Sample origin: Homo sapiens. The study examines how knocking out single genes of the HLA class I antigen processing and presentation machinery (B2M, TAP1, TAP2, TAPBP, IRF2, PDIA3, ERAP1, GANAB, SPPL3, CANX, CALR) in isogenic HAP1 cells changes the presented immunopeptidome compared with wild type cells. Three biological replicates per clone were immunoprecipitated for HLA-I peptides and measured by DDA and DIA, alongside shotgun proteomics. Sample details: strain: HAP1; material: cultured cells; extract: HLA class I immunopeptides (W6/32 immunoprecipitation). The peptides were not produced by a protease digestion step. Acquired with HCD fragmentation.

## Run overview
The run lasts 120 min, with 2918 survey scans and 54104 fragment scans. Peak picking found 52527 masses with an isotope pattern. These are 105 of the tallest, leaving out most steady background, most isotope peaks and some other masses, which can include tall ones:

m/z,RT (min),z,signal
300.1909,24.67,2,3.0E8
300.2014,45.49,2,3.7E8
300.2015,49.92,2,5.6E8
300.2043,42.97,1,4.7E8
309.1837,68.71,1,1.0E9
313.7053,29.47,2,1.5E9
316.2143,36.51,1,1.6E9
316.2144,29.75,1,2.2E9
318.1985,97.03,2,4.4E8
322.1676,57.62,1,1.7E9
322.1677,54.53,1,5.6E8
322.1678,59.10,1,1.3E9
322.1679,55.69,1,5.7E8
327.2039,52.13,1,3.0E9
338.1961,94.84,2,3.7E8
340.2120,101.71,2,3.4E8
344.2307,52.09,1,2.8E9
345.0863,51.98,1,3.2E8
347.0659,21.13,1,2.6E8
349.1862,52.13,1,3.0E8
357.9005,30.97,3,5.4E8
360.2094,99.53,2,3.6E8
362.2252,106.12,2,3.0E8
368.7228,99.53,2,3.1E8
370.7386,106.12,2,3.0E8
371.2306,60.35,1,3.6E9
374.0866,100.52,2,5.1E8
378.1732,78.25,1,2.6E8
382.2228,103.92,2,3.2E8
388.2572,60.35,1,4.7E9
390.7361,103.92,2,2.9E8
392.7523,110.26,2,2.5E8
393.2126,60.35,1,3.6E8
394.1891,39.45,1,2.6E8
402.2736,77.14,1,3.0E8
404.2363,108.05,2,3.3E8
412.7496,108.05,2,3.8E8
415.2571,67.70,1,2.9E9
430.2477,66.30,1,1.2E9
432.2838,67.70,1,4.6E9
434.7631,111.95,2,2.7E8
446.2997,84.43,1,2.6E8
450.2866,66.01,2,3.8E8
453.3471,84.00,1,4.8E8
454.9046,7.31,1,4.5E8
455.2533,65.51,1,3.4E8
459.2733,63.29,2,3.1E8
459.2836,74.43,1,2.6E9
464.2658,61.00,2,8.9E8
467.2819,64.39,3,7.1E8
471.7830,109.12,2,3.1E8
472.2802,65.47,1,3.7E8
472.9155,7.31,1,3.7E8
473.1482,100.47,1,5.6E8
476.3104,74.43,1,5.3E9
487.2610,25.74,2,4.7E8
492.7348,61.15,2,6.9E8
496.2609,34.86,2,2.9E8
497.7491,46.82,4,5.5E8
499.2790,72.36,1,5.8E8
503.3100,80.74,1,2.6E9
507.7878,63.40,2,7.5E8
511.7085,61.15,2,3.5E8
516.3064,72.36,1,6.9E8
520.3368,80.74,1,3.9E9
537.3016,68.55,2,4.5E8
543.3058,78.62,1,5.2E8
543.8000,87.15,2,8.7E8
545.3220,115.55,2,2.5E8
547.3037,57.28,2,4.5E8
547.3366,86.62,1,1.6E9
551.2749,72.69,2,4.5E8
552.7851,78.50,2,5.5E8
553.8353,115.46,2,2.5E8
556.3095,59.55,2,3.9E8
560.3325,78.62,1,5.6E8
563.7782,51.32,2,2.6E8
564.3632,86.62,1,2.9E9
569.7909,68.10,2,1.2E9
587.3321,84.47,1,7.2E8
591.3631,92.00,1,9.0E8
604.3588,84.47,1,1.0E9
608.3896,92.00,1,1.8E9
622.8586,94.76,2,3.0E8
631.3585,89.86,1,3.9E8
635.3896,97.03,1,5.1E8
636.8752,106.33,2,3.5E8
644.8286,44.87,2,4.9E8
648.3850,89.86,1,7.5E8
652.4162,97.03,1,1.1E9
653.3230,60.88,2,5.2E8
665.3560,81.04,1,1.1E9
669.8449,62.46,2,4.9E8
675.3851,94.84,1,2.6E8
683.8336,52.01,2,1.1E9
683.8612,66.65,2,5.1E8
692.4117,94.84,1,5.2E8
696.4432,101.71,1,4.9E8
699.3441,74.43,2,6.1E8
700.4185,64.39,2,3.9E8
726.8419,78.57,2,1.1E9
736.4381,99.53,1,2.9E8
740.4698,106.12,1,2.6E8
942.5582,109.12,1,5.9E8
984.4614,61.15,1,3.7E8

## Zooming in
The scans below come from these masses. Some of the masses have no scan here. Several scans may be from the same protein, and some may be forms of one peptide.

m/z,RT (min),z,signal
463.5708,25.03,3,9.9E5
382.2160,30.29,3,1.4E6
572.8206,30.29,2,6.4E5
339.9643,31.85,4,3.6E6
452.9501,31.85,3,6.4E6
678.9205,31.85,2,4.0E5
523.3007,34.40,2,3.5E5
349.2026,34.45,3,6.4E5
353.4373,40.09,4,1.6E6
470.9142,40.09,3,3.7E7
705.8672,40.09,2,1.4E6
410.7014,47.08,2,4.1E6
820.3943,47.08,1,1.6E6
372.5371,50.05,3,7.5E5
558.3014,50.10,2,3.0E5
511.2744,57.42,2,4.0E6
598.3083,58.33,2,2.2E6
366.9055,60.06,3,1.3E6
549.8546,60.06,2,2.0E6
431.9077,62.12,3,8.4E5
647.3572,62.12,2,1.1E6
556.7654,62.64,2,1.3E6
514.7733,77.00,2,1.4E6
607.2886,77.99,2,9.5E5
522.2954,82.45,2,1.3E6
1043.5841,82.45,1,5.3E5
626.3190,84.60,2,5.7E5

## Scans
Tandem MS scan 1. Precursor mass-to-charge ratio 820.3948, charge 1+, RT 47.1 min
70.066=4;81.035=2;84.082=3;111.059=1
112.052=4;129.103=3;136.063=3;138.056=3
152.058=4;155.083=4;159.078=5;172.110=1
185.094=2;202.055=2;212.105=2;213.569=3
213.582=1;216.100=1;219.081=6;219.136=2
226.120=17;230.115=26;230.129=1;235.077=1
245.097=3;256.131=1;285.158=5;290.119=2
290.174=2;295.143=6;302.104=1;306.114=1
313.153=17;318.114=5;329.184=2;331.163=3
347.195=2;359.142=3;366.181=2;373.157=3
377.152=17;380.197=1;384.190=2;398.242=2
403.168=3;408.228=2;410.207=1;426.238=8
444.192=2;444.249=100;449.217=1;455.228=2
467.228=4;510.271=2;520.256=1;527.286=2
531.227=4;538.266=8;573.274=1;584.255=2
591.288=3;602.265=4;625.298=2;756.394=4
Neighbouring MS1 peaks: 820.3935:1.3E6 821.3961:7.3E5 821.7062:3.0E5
Interpreted peaks: {"219.14": "y2 +SL", "290.17": "y3 +A", "347.20": "y4 +G", "444.25": "y5 +P", "591.29": "y6 +M(+15.99)", "159.08": "b2 +SA", "230.12": "b3 +A", "377.15": "b4 +M(+15.99)", "531.23": "b6 +PG", "602.27": "b7 +A", "329.18": "y4-H2O", "426.24": "y5-H2O", "527.29": "y6-CH4SO", "573.27": "y6-H2O", "313.15": "b4-CH4SO", "359.14": "b4-H2O", "410.21": "b5-CH4SO", "467.23": "b6-CH4SO", "538.27": "b7-CH4SO", "584.26": "b7-H2O", "625.30": "b8-CH4SO", "756.39": "p-CH4SO", "155.08": "int. PG", "216.10": "int. GAS", "219.08": "int. AM(+15.99)", "226.12": "int. PGA", "245.10": "int. M(+15.99)P", "290.12": "int. AAM(+15.99)", "373.16": "int. AM(+15.99)PG", "70.07": "imm. P"}
Candidate: SAAM(+15.99)PGASL (very high, 99%)
Source protein: Beta-1,4-galactosyltransferase 1 (B4GALT1, P15291)

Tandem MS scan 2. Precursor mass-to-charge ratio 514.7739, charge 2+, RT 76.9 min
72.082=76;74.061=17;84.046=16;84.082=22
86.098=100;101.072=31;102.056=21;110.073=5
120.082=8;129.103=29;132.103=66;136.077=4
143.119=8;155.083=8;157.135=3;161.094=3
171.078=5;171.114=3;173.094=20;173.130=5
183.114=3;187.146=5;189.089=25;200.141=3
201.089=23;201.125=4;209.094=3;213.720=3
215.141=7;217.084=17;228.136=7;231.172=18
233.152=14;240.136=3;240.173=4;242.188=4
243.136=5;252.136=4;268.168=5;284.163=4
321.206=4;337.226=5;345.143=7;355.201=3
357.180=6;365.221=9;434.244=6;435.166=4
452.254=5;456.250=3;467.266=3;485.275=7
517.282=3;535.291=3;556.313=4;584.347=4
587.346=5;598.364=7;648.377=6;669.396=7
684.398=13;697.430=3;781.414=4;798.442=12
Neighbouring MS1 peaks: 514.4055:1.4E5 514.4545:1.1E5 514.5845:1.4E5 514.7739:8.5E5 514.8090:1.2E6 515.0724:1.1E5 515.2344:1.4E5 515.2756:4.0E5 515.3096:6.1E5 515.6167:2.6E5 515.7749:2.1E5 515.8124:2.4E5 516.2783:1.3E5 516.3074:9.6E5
Interpreted peaks: {"132.10": "y1 +L", "233.15": "y2 +T", "587.35": "y6", "684.40": "y7 +P", "217.08": "b2 +SE", "345.14": "b3 +Q", "215.14": "y2-H2O", "189.09": "a2", "252.14": "int. PPG", "268.17": "int. PGL", "355.20": "int. PGLS", "365.22": "int. PPGL", "452.25": "int. PPGLS", "456.25": "int. PGLST", "74.06": "imm. T", "84.05": "imm. E-H2O", "86.10": "imm. L/I", "101.07": "imm. Q", "102.06": "imm. E"}
Candidate: SEQPPGLSTL (very high, 99%)
Source protein: Phosphatidylinositol-3,5-bisphosphate 3-phosphatase MTMR3 (MTMR3, Q13615)

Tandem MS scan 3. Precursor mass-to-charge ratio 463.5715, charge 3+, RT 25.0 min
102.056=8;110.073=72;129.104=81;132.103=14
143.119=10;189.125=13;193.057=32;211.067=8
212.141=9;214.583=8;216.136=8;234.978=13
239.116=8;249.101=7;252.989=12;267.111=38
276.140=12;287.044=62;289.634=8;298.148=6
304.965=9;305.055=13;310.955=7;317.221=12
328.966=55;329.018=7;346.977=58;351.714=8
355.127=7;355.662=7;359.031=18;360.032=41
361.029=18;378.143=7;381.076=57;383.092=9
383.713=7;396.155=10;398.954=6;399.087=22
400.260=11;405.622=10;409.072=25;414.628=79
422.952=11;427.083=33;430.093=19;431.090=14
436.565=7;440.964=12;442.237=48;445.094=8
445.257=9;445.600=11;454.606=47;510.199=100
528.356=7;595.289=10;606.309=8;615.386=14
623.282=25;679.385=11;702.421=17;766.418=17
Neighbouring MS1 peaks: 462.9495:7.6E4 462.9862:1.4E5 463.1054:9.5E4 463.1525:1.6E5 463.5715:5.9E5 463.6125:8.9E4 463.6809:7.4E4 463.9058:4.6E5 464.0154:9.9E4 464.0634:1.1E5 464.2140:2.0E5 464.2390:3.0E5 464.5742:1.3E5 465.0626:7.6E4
Interpreted peaks: {"132.10": "y1 +L", "189.13": "y2 +G", "317.22": "y3 +K", "679.39": "y6 +SKM(+15.99)", "766.42": "y7 +S", "383.71": "y7^2", "267.11": "b2 +HE", "396.16": "b3 +E", "510.20": "b4 +N", "623.28": "b5 +I", "355.66": "b6^2 +S", "400.26": "y4-CH4SO", "528.36": "y5-CH4SO", "615.39": "y6-CH4SO", "702.42": "y7-CH4SO", "351.71": "y7-CH4SO^2", "249.10": "b2-H2O", "378.14": "b3-H2O", "239.12": "a2", "595.29": "a5", "442.24": "p-CH4SO^3", "102.06": "imm. E", "110.07": "imm. H"}
Candidate: HEENISSKM(+15.99)KGL (very high, 99%)
Source protein: Spectrin alpha chain, non-erythrocytic 1 (SPTAN1, Q13813)

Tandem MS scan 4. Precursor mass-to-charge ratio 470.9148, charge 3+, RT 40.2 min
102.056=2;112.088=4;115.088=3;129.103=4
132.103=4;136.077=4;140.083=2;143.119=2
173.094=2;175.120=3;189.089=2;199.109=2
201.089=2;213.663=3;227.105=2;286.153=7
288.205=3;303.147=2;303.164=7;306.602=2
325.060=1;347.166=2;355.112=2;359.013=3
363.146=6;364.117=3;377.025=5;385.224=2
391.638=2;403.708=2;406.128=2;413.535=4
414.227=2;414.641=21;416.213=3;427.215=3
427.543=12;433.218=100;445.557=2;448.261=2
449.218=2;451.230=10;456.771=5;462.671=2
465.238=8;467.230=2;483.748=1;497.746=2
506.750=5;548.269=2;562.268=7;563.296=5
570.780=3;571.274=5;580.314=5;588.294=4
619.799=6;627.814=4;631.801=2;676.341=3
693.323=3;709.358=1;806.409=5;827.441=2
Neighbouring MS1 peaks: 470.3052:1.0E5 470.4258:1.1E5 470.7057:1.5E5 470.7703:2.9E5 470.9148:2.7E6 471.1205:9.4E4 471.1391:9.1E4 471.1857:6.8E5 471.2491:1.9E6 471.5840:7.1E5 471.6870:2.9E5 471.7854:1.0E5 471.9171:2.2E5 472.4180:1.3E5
Interpreted peaks: nothing assigned
Candidate: unidentified

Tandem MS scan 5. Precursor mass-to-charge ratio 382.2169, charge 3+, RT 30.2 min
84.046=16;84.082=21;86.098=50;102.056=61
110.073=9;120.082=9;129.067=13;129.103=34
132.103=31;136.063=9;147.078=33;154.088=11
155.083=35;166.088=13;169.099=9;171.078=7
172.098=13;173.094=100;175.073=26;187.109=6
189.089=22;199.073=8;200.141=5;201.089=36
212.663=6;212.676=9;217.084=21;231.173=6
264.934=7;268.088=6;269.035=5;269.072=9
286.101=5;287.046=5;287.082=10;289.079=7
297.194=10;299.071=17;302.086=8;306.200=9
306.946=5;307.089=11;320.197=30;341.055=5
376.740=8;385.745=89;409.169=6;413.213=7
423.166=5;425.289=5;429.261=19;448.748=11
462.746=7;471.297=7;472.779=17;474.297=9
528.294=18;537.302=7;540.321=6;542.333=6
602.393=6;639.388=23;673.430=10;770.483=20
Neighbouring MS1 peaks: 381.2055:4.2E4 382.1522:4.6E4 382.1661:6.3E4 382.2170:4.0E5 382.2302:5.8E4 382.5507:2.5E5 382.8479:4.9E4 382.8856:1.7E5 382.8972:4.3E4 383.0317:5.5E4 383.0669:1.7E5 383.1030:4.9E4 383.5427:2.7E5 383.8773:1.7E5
Interpreted peaks: {"132.10": "y1 +L", "231.17": "y2 +V", "474.30": "y4 +KD", "602.39": "y5 +K", "673.43": "y6 +A", "770.48": "y7 +P", "385.75": "y7^2", "429.26": "y8^2 +S", "472.78": "y9^2 +S", "537.30": "y10^2 +E", "201.09": "b2 +AE", "376.74": "y7-H2O^2", "528.29": "y10-H2O^2", "173.09": "a2", "147.08": "int. SS-CO", "169.10": "int. PA", "175.07": "int. SS", "189.09": "int. ES-CO", "199.07": "int. ES-H2O", "200.14": "int. AK", "217.08": "int. ES", "297.19": "int. PAK", "425.29": "int. PAKK", "471.30": "int. KKDV", "540.32": "int. PAKKD", "639.39": "int. PAKKDV", "84.05": "imm. E-H2O", "84.08": "imm. K-NH3", "86.10": "imm. L/I", "102.06": "imm. E"}
Candidate: AESSPAKKDVL (very high, 99%)
Source protein: RalBP1-associated Eps domain-containing protein 2 (REPS2, Q8NFH8)

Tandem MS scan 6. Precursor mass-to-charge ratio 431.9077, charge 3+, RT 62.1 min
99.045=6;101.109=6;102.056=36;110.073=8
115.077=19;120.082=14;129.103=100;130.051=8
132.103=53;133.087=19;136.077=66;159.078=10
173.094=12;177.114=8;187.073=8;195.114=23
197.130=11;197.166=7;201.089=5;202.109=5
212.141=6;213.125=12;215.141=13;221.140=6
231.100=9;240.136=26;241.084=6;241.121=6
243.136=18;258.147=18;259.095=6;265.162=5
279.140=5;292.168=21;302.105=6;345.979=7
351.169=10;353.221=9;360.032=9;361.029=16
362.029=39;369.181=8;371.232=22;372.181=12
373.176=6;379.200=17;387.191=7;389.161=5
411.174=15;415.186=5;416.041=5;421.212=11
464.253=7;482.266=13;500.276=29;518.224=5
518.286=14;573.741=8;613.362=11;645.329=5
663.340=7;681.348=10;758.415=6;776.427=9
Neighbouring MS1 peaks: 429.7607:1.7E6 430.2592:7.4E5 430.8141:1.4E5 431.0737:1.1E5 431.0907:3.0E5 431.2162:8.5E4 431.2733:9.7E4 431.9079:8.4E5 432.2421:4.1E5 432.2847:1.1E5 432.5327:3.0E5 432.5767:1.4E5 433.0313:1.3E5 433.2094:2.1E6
Interpreted peaks: {"132.10": "y1 +L", "518.29": "y4 +KEE", "681.35": "y5 +Y", "258.15": "b2 +KE", "371.23": "b3 +L", "500.28": "b4 +E", "613.36": "b5 +L", "776.43": "b6 +Y", "243.14": "y2-H2O", "372.18": "y3-H2O", "663.34": "y5-H2O", "240.14": "b2-H2O", "241.12": "b2-NH3", "353.22": "b3-H2O", "177.11": "b3-H2O^2", "482.27": "b4-H2O", "758.42": "b6-H2O", "101.11": "a1", "369.18": "int. KEE-H2O", "387.19": "int. KEE", "421.21": "int. YKE", "102.06": "imm. E", "136.08": "imm. Y"}
Candidate: KELELYKEEL (very high, 99%)
Source protein: GTP-binding protein 10 (GTPBP10, A4D1E9)

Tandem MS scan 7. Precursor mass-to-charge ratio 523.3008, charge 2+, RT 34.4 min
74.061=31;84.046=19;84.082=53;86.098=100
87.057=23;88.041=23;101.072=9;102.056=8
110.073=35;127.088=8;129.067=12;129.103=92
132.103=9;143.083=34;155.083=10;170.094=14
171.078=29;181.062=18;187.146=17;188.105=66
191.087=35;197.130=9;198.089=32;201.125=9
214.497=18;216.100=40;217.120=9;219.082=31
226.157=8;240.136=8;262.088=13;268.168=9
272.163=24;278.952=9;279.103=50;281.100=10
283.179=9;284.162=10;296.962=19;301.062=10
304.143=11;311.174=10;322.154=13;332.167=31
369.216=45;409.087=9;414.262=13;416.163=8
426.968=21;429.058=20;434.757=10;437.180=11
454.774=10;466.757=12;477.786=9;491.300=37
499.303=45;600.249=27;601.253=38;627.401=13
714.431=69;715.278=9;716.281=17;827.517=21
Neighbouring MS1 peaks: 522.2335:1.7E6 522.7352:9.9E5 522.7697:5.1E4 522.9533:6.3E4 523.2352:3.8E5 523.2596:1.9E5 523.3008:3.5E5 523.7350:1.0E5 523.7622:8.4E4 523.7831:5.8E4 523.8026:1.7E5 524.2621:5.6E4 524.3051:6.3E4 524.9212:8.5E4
Interpreted peaks: {"132.10": "y1 +L", "499.30": "y4 +PRN", "627.40": "y5 +K", "714.43": "y6 +S", "827.52": "y7 +I", "414.26": "y7^2", "219.08": "b2 +M(+15.99)A", "332.17": "b3 +I", "155.08": "b2-CH4SO", "268.17": "b3-CH4SO", "191.09": "a2", "491.30": "p-CH4SO^2", "272.16": "int. AIS", "84.08": "imm. K-NH3", "86.10": "imm. L/I", "87.06": "imm. N"}
Candidate: M(+15.99)AISKPRNL (very high, 99%)
Source protein: Zinc finger protein 215 (ZNF215, Q9UL58)

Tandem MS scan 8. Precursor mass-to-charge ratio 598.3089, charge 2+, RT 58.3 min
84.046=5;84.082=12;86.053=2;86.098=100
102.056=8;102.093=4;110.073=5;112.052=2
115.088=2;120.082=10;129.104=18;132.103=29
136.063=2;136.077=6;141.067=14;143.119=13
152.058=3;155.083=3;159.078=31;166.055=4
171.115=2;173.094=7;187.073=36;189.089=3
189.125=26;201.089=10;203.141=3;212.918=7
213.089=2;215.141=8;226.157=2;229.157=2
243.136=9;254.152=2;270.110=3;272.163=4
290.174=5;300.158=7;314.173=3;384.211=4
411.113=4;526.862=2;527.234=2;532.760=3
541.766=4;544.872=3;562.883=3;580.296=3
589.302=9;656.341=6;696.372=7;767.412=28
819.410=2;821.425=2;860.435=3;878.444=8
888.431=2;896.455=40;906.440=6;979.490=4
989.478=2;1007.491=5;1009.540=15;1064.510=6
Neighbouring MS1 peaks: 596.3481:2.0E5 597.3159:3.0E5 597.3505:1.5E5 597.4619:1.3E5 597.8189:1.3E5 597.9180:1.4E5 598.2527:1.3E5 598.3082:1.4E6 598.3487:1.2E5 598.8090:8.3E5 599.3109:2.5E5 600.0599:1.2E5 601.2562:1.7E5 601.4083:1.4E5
Interpreted peaks: {"132.10": "y1 +L", "189.13": "y2 +G", "290.17": "y3 +T", "696.37": "y6 +RYS", "767.41": "y7 +A", "384.21": "y7^2", "896.46": "y8 +E", "1009.54": "y9 +I", "187.07": "b2 +GE", "300.16": "b3 +I", "656.34": "b6 +EAR", "819.41": "b7 +Y", "906.44": "b8 +S", "1007.49": "b9 +T", "1064.51": "b10 +G", "532.76": "b10^2", "171.12": "y2-H2O", "878.44": "y8-H2O", "888.43": "b8-H2O", "989.48": "b9-H2O", "159.08": "a2", "272.16": "a3", "979.49": "a9", "589.30": "p-H2O^2", "173.09": "int. EA-CO", "189.09": "int. ST", "201.09": "int. EA", "215.14": "int. EI-CO", "243.14": "int. EI", "314.17": "int. IEA", "84.05": "imm. E-H2O", "86.10": "imm. L/I", "102.06": "imm. E", "136.08": "imm. Y"}
Candidate: GEIEARYSTGL (very high, 99%)
Source protein: Chromosome transmission fidelity protein 8 homolog (CHTF8, P0CG13)

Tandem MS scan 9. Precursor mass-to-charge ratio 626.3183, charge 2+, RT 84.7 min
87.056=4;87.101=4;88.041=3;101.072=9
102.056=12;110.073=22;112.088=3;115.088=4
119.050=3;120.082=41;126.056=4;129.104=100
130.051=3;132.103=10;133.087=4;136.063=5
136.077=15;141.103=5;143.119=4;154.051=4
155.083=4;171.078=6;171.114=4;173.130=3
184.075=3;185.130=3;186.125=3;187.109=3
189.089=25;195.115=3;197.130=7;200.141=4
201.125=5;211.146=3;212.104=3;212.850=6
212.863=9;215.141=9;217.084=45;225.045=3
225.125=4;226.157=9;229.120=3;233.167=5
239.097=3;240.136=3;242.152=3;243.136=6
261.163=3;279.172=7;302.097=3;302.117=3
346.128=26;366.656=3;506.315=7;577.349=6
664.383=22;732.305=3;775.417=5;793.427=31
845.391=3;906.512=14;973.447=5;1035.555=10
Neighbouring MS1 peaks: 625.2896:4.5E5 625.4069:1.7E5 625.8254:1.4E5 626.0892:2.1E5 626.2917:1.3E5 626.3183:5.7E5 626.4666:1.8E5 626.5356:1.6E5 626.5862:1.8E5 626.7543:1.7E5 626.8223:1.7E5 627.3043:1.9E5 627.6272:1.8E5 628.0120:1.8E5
Interpreted peaks: {"132.10": "y1 +L", "506.32": "y4 +FRA", "577.35": "y5 +A", "664.38": "y6 +S", "793.43": "y7 +E", "906.51": "y8 +I", "1035.56": "y9 +E", "217.08": "b2 +SE", "346.13": "b3 +E", "185.13": "y2-H2O", "775.42": "y7-H2O", "189.09": "a2", "215.14": "int. EI-CO", "225.13": "int. EI-H2O", "243.14": "int. EI", "102.06": "imm. E", "112.09": "imm. R-NH3", "120.08": "imm. F"}
Candidate: SEEIESAFRAL (very high, 99%)
Source protein: Spectrin alpha chain, non-erythrocytic 1 (SPTAN1, Q13813)

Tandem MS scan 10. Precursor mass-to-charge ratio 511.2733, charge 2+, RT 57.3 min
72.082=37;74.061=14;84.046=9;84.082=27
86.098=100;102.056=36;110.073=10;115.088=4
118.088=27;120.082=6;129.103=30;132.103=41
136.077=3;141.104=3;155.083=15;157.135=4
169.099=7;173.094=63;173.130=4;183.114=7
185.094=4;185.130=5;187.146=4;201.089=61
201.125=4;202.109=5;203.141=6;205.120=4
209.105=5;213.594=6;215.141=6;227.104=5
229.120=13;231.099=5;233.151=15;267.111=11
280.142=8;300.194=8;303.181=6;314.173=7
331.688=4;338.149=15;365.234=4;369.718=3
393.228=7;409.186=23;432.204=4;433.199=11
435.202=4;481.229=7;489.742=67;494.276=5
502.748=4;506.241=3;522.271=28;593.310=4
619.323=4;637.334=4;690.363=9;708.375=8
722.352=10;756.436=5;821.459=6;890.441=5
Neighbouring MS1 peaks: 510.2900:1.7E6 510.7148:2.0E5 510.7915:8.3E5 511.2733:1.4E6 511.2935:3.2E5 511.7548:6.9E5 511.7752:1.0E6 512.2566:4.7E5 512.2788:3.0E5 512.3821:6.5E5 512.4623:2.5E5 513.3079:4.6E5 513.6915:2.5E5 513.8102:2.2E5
Interpreted peaks: {"132.10": "y1 +I", "203.14": "y2 +A", "300.19": "y3 +P", "637.33": "y6 +AHE", "708.38": "y7 +A", "821.46": "y8 +L", "201.09": "b2 +AE", "314.17": "b3 +L", "593.31": "b6 +AAH", "722.35": "b7 +E", "890.44": "b9 +PA", "185.13": "y2-H2O", "619.32": "y6-H2O", "690.36": "y7-H2O", "173.09": "a2", "280.14": "int. AAH", "338.15": "int. AHE", "393.23": "int. LAAH", "409.19": "int. AAHE", "435.20": "int. AHEP", "84.05": "imm. E-H2O", "86.10": "imm. L/I", "102.06": "imm. E", "110.07": "imm. H"}
Candidate: AELAAHEPAI (very high, 99%)
Source protein: Spectrin alpha chain, non-erythrocytic 1 (SPTAN1, Q13813)

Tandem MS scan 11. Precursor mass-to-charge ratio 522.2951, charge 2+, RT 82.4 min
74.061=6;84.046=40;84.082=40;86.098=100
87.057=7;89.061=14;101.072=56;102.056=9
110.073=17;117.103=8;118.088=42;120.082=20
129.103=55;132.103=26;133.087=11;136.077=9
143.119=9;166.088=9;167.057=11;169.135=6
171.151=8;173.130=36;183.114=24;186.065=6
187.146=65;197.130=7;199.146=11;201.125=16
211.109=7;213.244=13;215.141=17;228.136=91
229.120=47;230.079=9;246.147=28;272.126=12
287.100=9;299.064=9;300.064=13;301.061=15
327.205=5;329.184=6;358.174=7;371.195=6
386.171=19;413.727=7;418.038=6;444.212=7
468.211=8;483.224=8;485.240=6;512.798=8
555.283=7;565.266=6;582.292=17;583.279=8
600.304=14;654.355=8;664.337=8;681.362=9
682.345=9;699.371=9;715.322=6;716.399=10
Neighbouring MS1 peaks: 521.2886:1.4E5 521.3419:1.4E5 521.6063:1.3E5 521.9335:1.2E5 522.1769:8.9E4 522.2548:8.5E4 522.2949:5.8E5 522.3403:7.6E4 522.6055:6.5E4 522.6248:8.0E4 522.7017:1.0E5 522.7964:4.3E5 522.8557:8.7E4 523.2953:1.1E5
Interpreted peaks: {"118.09": "y1 +V", "246.15": "y2 +Q", "215.14": "b2 +TL", "329.18": "b3 +N", "444.21": "b4 +D", "600.30": "b6 +GV", "699.37": "b7 +V", "228.14": "y2-H2O", "229.12": "y2-NH3", "327.21": "y3-H2O", "197.13": "b2-H2O", "483.22": "b5-H2O", "582.29": "b6-H2O", "583.28": "b6-NH3", "681.36": "b7-H2O", "682.35": "b7-NH3", "74.06": "a1", "187.15": "a2", "272.13": "int. DGV", "287.10": "int. NDG", "371.20": "int. DGVV", "386.17": "int. NDGV", "84.05": "imm. Q-NH3", "86.10": "imm. L/I", "87.06": "imm. N", "101.07": "imm. Q"}
Candidate: TLNDGVVVQV (very high, 99%)
Source protein: Ras GTPase-activating protein-binding protein 1 (G3BP1, Q13283)

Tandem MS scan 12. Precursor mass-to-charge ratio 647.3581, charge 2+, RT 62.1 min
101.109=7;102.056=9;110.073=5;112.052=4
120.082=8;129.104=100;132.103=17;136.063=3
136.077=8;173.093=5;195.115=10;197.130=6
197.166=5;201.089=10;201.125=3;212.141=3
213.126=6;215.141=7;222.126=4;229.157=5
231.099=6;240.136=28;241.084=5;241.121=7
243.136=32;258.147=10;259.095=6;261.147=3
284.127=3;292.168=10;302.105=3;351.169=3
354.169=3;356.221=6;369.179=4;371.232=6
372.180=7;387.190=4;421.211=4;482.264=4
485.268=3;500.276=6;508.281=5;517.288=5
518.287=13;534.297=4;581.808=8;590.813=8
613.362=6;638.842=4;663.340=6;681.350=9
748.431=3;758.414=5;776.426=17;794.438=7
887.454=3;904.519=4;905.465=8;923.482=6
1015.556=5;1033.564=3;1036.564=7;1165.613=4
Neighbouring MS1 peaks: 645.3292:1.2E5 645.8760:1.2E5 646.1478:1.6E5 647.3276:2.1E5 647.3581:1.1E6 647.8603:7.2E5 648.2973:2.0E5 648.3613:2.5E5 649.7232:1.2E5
Same neutral mass as scan 6, in a different charge state and at about the same time. Shared peaks include scan 6's b2, b3, b4, b5, b6, y1, y4 and y5.
Interpreted peaks: {"132.10": "y1 +L", "261.15": "y2 +E", "518.29": "y4 +KE", "681.35": "y5 +Y", "794.44": "y6 +L", "923.48": "y7 +E", "1036.56": "y8 +L", "1165.61": "y9 +E", "258.15": "b2 +KE", "371.23": "b3 +L", "500.28": "b4 +E", "613.36": "b5 +L", "776.43": "b6 +Y", "904.52": "b7 +K", "1033.56": "b8 +E", "517.29": "b8^2", "581.81": "b9^2 +E", "243.14": "y2-H2O", "372.18": "y3-H2O", "663.34": "y5-H2O", "905.47": "y7-H2O", "240.14": "b2-H2O", "241.12": "b2-NH3", "482.26": "b4-H2O", "758.41": "b6-H2O", "1015.56": "b8-H2O", "508.28": "b8-H2O^2", "101.11": "a1", "748.43": "a6", "638.84": "p-NH3^2", "231.10": "int. EE-CO", "241.08": "int. EE-H2O", "259.10": "int. EE", "292.17": "int. YK", "356.22": "int. LEL", "369.18": "int. KEE-H2O", "387.19": "int. KEE", "421.21": "int. YKE", "485.27": "int. ELEL", "534.30": "int. ELYK", "102.06": "imm. E", "136.08": "imm. Y"}
Candidate: KELELYKEEL (very high, 99%)
Source protein: GTP-binding protein 10 (GTPBP10, A4D1E9)

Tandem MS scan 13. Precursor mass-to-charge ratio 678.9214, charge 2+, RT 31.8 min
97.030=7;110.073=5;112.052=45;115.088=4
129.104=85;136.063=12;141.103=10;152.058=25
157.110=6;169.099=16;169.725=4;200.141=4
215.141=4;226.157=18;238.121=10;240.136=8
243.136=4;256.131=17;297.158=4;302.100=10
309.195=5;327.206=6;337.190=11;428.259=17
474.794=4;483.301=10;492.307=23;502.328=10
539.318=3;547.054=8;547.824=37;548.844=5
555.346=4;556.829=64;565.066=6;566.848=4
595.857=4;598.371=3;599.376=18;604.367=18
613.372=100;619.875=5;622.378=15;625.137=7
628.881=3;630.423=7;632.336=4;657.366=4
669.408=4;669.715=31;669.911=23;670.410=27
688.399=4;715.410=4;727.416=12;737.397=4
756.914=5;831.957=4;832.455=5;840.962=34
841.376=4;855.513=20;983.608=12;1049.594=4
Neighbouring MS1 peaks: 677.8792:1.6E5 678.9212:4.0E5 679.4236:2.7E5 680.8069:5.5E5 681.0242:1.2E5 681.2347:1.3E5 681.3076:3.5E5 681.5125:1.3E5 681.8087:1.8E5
Interpreted peaks: {"502.33": "y4", "630.42": "y5 +K", "598.37": "b5", "727.42": "b6 +E", "855.51": "b7 +K", "428.26": "b7^2", "983.61": "b8 +K", "492.31": "b8^2", "556.83": "b9^2 +E", "613.37": "b10^2 +L", "483.30": "b8-H2O^2", "547.82": "b9-H2O^2", "604.37": "b10-H2O^2", "669.91": "p-H2O^2", "670.41": "p-NH3^2", "215.14": "int. EL-CO", "243.14": "int. EL"}
Candidate: REKLAEKKELL (very high, 99%)
Source protein: NF-kappa-B essential modulator (IKBKG, Q9Y6K9)

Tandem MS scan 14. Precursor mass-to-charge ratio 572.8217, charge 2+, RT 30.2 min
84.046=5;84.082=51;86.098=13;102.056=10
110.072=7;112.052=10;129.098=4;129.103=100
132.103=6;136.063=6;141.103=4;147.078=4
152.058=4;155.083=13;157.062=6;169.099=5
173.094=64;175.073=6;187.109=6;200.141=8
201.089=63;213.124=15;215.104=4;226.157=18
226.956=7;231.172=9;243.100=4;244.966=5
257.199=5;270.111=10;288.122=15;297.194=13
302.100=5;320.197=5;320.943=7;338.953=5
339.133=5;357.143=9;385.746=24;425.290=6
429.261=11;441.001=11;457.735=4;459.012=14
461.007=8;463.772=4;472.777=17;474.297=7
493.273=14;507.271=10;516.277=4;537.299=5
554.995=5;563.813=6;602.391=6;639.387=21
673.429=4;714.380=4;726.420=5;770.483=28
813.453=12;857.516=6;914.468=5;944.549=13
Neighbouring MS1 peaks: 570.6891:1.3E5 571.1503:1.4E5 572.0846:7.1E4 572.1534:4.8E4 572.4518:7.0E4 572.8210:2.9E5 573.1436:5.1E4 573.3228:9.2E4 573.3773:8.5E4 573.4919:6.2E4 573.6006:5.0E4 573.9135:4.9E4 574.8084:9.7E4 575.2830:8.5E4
The same neutral mass as scan 5, at another charge and at about the same time. The peaks in common include that scan's y4, y5, y6, y7, y7^2, y8^2, y9^2 and y10^2.
Interpreted peaks: {"132.10": "y1 +L", "231.17": "y2 +V", "474.30": "y4 +KD", "602.39": "y5 +K", "673.43": "y6 +A", "770.48": "y7 +P", "385.75": "y7^2", "857.52": "y8 +S", "429.26": "y8^2", "944.55": "y9 +S", "472.78": "y9^2", "537.30": "y10^2 +E", "201.09": "b2 +AE", "288.12": "b3 +S", "914.47": "b9", "457.74": "b9^2", "507.27": "b10^2 +V", "463.77": "y9-H2O^2", "270.11": "b3-H2O", "357.14": "b4-H2O", "173.09": "a2", "563.81": "p-H2O^2", "141.10": "int. PA-CO", "147.08": "int. SS-CO", "157.06": "int. SS-H2O", "169.10": "int. PA", "175.07": "int. SS", "187.11": "int. DV-CO", "200.14": "int. AK", "215.10": "int. DV", "257.20": "int. KK", "297.19": "int. PAK", "425.29": "int. PAKK", "639.39": "int. PAKKDV", "84.05": "imm. E-H2O", "84.08": "imm. K-NH3", "86.10": "imm. L/I", "102.06": "imm. E"}
Candidate: AESSPAKKDVL (very high, 99%)
Source protein: RalBP1-associated Eps domain-containing protein 2 (REPS2, Q8NFH8)

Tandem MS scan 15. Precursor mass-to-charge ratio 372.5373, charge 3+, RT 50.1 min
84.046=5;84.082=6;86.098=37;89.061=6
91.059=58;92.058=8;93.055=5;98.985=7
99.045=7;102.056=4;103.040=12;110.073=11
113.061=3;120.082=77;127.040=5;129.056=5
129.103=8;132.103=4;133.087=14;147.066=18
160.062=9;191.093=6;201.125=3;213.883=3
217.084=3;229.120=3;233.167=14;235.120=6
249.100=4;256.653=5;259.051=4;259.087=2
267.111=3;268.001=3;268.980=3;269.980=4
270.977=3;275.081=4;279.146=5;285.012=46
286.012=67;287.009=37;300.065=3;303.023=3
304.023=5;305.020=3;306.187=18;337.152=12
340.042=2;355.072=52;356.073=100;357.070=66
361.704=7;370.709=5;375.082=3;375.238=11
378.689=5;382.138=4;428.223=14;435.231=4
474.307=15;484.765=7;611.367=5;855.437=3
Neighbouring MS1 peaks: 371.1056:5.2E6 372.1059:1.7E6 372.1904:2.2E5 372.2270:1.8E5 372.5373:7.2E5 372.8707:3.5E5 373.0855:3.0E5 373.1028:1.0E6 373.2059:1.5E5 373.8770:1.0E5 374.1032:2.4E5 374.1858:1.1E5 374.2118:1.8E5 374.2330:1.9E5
Interpreted peaks: {"375.24": "y3 +TRV", "474.31": "y4 +V", "611.37": "y5 +H", "306.19": "y5^2", "370.71": "y6^2 +E", "855.44": "y7 +D", "428.22": "y7^2", "484.77": "y8^2 +I", "361.70": "y6-H2O^2", "233.17": "a2", "382.14": "int. DEH", "84.05": "imm. E-H2O", "86.10": "imm. L/I", "102.06": "imm. E", "110.07": "imm. H", "120.08": "imm. F"}
Candidate: FIDEHVTRV (very high, 99%)
Source protein: IgLON family member 5 (IGLON5, A6NGN9)

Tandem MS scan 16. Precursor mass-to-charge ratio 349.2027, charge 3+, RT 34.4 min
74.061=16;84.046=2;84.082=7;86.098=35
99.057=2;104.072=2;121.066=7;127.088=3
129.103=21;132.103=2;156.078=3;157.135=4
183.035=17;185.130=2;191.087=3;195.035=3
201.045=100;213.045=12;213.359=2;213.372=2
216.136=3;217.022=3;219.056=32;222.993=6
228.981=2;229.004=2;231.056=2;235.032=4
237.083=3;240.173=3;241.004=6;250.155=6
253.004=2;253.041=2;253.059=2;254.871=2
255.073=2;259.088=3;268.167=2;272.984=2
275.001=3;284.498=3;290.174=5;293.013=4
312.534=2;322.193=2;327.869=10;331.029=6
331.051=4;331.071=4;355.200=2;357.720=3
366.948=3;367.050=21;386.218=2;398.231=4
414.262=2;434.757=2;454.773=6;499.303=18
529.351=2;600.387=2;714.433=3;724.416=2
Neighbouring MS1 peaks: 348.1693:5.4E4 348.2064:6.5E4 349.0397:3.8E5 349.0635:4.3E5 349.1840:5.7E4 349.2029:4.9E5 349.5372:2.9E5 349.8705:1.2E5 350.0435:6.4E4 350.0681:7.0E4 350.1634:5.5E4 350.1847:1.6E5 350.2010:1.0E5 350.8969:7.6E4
The same neutral mass as scan 7, at another charge and at about the same time. Shared peaks include scan 7's y1, y4, y6 and y7^2.
Interpreted peaks: {"132.10": "y1 +L", "499.30": "y4 +PRN", "250.16": "y4^2", "714.43": "y6 +SK", "357.72": "y6^2", "414.26": "y7^2 +I", "268.17": "b3-CH4SO", "355.20": "b4-CH4SO", "191.09": "a2", "327.87": "p-CH4SO^3", "84.08": "imm. K-NH3", "86.10": "imm. L/I"}
Candidate: M(+15.99)AISKPRNL (very high, 99%)
Source protein: Zinc finger protein 215 (ZNF215, Q9UL58)

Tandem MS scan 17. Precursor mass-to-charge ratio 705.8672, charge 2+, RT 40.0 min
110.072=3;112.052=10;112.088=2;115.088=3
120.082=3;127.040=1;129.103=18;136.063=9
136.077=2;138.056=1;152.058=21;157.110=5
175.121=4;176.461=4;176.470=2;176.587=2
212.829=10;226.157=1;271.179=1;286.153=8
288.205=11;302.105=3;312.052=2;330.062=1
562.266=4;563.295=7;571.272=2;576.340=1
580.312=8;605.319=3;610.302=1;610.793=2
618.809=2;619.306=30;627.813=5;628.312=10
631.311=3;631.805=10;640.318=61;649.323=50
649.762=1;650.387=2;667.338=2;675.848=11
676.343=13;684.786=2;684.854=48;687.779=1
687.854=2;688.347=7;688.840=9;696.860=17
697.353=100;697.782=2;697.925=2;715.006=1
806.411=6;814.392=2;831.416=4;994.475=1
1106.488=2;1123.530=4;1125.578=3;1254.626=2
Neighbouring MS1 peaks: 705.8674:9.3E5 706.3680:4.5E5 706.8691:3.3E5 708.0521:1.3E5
Interpreted peaks: {"288.21": "y2 +RL", "580.31": "y4 +YE", "806.41": "y6 +PE", "1125.58": "y8 +YR", "563.30": "y8^2", "1254.63": "y9 +E", "627.81": "y9^2", "286.15": "b2 +RE", "605.32": "b4 +YR", "831.42": "b6 +PE", "994.48": "b7 +Y", "1123.53": "b8 +E", "562.27": "b8^2", "640.32": "b9^2 +R", "271.18": "y2-NH3", "618.81": "y9-H2O^2", "619.31": "y9-NH3^2", "814.39": "b6-NH3", "1106.49": "b8-NH3", "631.31": "b9-H2O^2", "631.81": "b9-NH3^2", "696.86": "p-H2O^2", "697.35": "p-NH3^2", "112.09": "imm. R-NH3", "136.08": "imm. Y"}
Candidate: REYRPEYERL (very high, 99%)
Source protein: GPN-loop GTPase 1 (GPN1, Q9HCN4)

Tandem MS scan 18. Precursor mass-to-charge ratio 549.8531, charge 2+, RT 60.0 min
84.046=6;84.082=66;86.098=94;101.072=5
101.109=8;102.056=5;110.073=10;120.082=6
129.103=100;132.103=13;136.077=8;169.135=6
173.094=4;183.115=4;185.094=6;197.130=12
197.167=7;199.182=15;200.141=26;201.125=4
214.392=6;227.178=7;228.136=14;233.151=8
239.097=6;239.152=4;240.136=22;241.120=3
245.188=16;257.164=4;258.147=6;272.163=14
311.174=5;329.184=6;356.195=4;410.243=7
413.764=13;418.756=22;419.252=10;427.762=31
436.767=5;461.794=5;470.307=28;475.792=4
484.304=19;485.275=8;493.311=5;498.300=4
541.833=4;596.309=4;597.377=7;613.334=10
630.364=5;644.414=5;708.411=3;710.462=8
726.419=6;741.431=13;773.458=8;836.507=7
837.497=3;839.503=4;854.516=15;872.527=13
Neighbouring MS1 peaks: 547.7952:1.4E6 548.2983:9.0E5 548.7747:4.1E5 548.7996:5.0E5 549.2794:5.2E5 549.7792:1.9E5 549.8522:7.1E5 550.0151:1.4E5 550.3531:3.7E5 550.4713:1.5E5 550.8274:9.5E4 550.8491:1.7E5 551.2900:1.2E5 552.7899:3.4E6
Interpreted peaks: {"132.10": "y1 +L", "245.19": "y2 +I", "258.15": "b2 +KE", "329.18": "b3 +A", "485.28": "b5 +GV", "613.33": "b6 +Q", "741.43": "b7 +K", "854.52": "b8 +L", "427.76": "b8^2", "484.30": "b9^2 +I", "227.18": "y2-H2O", "240.14": "b2-H2O", "241.12": "b2-NH3", "311.17": "b3-H2O", "596.31": "b6-NH3", "836.51": "b8-H2O", "837.50": "b8-NH3", "418.76": "b8-H2O^2", "419.25": "b8-NH3^2", "475.79": "b9-NH3^2", "101.11": "a1", "200.14": "int. VQ-CO", "228.14": "int. VQ", "257.16": "int. QK", "356.20": "int. AGVQ", "84.05": "imm. E-H2O", "84.08": "imm. K-NH3", "86.10": "imm. L/I", "101.07": "imm. Q", "102.06": "imm. E"}
Candidate: KEAGVQKLIL (very high, 99%)
Source protein: Sterol-4-alpha-carboxylate 3-dehydrogenase, decarboxylating (NSDHL, Q15738)

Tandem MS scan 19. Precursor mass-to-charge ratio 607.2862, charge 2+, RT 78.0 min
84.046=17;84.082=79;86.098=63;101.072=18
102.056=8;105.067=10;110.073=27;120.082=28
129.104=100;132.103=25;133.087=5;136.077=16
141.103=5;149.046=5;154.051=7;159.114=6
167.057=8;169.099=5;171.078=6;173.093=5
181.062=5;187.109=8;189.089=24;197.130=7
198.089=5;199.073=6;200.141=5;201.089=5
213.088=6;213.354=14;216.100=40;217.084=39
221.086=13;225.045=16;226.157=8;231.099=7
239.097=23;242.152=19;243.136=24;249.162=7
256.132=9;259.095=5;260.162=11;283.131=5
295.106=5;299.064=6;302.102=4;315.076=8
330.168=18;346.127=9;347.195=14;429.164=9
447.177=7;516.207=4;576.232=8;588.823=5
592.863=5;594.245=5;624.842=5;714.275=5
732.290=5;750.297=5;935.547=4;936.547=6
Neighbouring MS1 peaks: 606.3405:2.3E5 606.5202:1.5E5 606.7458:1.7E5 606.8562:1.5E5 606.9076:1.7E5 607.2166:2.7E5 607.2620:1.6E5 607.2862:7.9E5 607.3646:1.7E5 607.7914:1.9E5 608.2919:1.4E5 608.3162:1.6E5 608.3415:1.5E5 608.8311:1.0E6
Interpreted peaks: {"132.10": "y1 +L", "260.16": "y2 +Q", "347.20": "y3 +S", "217.08": "b2 +SE", "346.13": "b3 +E", "447.18": "b4 +T", "594.25": "b5 +F", "242.15": "y2-H2O", "243.14": "y2-NH3", "330.17": "y3-NH3", "199.07": "b2-H2O", "429.16": "b4-H2O", "576.23": "b5-H2O", "750.30": "b7-H2O", "189.09": "a2", "84.05": "imm. E-H2O", "86.10": "imm. L/I", "101.07": "imm. Q", "102.06": "imm. E", "120.08": "imm. F"}
Candidate: SEETFSSVSQL (high, 90%)
Source protein: Serine/threonine-protein kinase 17B (STK17B, O94768)

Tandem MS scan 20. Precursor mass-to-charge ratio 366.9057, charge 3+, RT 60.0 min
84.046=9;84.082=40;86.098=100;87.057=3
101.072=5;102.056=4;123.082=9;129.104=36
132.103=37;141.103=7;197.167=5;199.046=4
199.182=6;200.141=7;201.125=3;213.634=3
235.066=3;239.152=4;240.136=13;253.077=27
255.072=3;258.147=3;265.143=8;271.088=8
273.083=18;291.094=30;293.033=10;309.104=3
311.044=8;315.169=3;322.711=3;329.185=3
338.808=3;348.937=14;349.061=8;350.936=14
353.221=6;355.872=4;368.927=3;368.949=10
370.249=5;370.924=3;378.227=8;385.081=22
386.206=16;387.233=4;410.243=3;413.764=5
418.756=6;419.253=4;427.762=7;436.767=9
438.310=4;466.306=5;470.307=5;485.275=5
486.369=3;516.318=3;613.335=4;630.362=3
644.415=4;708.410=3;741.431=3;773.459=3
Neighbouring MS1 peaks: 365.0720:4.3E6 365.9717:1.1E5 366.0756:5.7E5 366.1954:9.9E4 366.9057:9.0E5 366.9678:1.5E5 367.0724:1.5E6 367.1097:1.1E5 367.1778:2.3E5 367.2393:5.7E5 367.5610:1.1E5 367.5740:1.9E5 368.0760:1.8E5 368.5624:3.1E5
Same neutral mass as scan 18, at another charge and at about the same time. The peaks in common include that scan's b2, b3, b5, b6, b7, b8^2 and y1.
Interpreted peaks: {"132.10": "y1 +L", "486.37": "y4 +KLI", "258.15": "b2 +KE", "329.19": "b3 +A", "386.21": "b4 +G", "485.28": "b5 +V", "613.34": "b6 +Q", "741.43": "b7 +K", "427.76": "b8^2 +L", "240.14": "b2-H2O", "418.76": "b8-H2O^2", "419.25": "b8-NH3^2", "370.25": "int. QKL", "84.05": "imm. E-H2O", "84.08": "imm. K-NH3", "86.10": "imm. L/I", "101.07": "imm. Q", "102.06": "imm. E"}
Candidate: KEAGVQKLIL (very high, 99%)
Source protein: Sterol-4-alpha-carboxylate 3-dehydrogenase, decarboxylating (NSDHL, Q15738)

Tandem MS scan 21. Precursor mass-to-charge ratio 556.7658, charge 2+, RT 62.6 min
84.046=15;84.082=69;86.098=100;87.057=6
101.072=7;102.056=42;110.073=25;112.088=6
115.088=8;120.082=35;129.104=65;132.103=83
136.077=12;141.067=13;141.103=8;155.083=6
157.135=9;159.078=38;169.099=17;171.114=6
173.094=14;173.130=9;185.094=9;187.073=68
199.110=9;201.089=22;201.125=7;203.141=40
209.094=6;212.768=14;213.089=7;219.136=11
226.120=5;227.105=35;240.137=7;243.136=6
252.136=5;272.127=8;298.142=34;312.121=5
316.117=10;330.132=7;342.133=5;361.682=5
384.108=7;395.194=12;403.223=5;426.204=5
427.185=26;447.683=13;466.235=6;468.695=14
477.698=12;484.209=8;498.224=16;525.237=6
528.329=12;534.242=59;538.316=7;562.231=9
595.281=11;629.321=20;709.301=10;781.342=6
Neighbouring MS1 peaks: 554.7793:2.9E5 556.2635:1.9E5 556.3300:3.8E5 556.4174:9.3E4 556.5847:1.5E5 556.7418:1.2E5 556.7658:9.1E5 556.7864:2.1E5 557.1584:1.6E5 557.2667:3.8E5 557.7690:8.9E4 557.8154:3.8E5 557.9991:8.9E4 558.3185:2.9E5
Interpreted peaks: {"132.10": "y1 +L", "203.14": "y2 +A", "403.22": "y4 +AE", "629.32": "y6 +PE", "187.07": "b2 +GE", "316.12": "b3 +E", "484.21": "b5 +PA", "781.34": "b8 +PEA", "159.08": "a2", "272.13": "int. AEA", "298.14": "int. EPA", "312.12": "int. EAE-H2O", "330.13": "int. EAE", "395.19": "int. EPAP", "427.19": "int. EEPA", "466.24": "int. PAPEA", "498.22": "int. PEAEA", "595.28": "int. PAPEAE", "84.05": "imm. E-H2O", "86.10": "imm. L/I", "102.06": "imm. E"}
Candidate: GEEPAPEAEAL (very high, 99%)
Source protein: EKC/KEOPS complex subunit TP53RK (TP53RK, Q96S44)

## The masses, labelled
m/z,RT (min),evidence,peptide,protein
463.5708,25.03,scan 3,HEENISSKM(+15.99)KGL,SPTAN1
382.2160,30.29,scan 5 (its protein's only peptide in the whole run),AESSPAKKDVL,REPS2 (rests on one peptide)
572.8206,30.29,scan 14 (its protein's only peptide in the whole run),AESSPAKKDVL,REPS2 (rests on one peptide)
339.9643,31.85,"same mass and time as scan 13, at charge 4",REKLAEKKELL,IKBKG
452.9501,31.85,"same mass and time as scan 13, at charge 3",REKLAEKKELL,IKBKG
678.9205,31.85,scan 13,REKLAEKKELL,IKBKG
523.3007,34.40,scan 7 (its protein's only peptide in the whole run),M(+15.99)AISKPRNL,ZNF215 (rests on one peptide)
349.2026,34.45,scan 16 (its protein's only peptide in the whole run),M(+15.99)AISKPRNL,ZNF215 (rests on one peptide)
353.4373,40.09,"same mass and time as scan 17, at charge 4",REYRPEYERL,GPN1
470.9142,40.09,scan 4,unlabelled,-
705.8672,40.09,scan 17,REYRPEYERL,GPN1
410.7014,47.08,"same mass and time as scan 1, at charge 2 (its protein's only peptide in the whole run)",SAAM(+15.99)PGASL,B4GALT1 (rests on one peptide)
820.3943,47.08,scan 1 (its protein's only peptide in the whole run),SAAM(+15.99)PGASL,B4GALT1 (rests on one peptide)
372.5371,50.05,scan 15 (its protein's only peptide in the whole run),FIDEHVTRV,IGLON5 (rests on one peptide)
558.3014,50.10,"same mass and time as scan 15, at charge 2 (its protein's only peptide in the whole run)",FIDEHVTRV,IGLON5 (rests on one peptide)
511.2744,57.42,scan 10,AELAAHEPAI,SPTAN1
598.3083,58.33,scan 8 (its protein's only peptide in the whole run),GEIEARYSTGL,CHTF8 (rests on one peptide)
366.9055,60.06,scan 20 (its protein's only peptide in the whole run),KEAGVQKLIL,NSDHL (rests on one peptide)
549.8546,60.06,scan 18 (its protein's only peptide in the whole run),KEAGVQKLIL,NSDHL (rests on one peptide)
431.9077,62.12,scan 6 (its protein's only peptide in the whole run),KELELYKEEL,GTPBP10 (rests on one peptide)
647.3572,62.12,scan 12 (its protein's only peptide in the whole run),KELELYKEEL,GTPBP10 (rests on one peptide)
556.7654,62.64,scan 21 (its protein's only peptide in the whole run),GEEPAPEAEAL,TP53RK (rests on one peptide)
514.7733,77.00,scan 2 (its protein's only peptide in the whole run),SEQPPGLSTL,MTMR3 (rests on one peptide)
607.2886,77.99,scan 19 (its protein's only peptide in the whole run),SEETFSSVSQL,STK17B (rests on one peptide)
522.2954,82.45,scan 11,TLNDGVVVQV,G3BP1
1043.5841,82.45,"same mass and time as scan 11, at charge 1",TLNDGVVVQV,G3BP1
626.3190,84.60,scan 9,SEEIESAFRAL,SPTAN1

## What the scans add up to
- Scans 3, 9 and 10: 3 peptides of Spectrin alpha chain, non-erythrocytic 1 (SPTAN1, Q13813). These scans cover residues 1811-1820, 1943-1954 and 2406-2416 of its 2472 residues.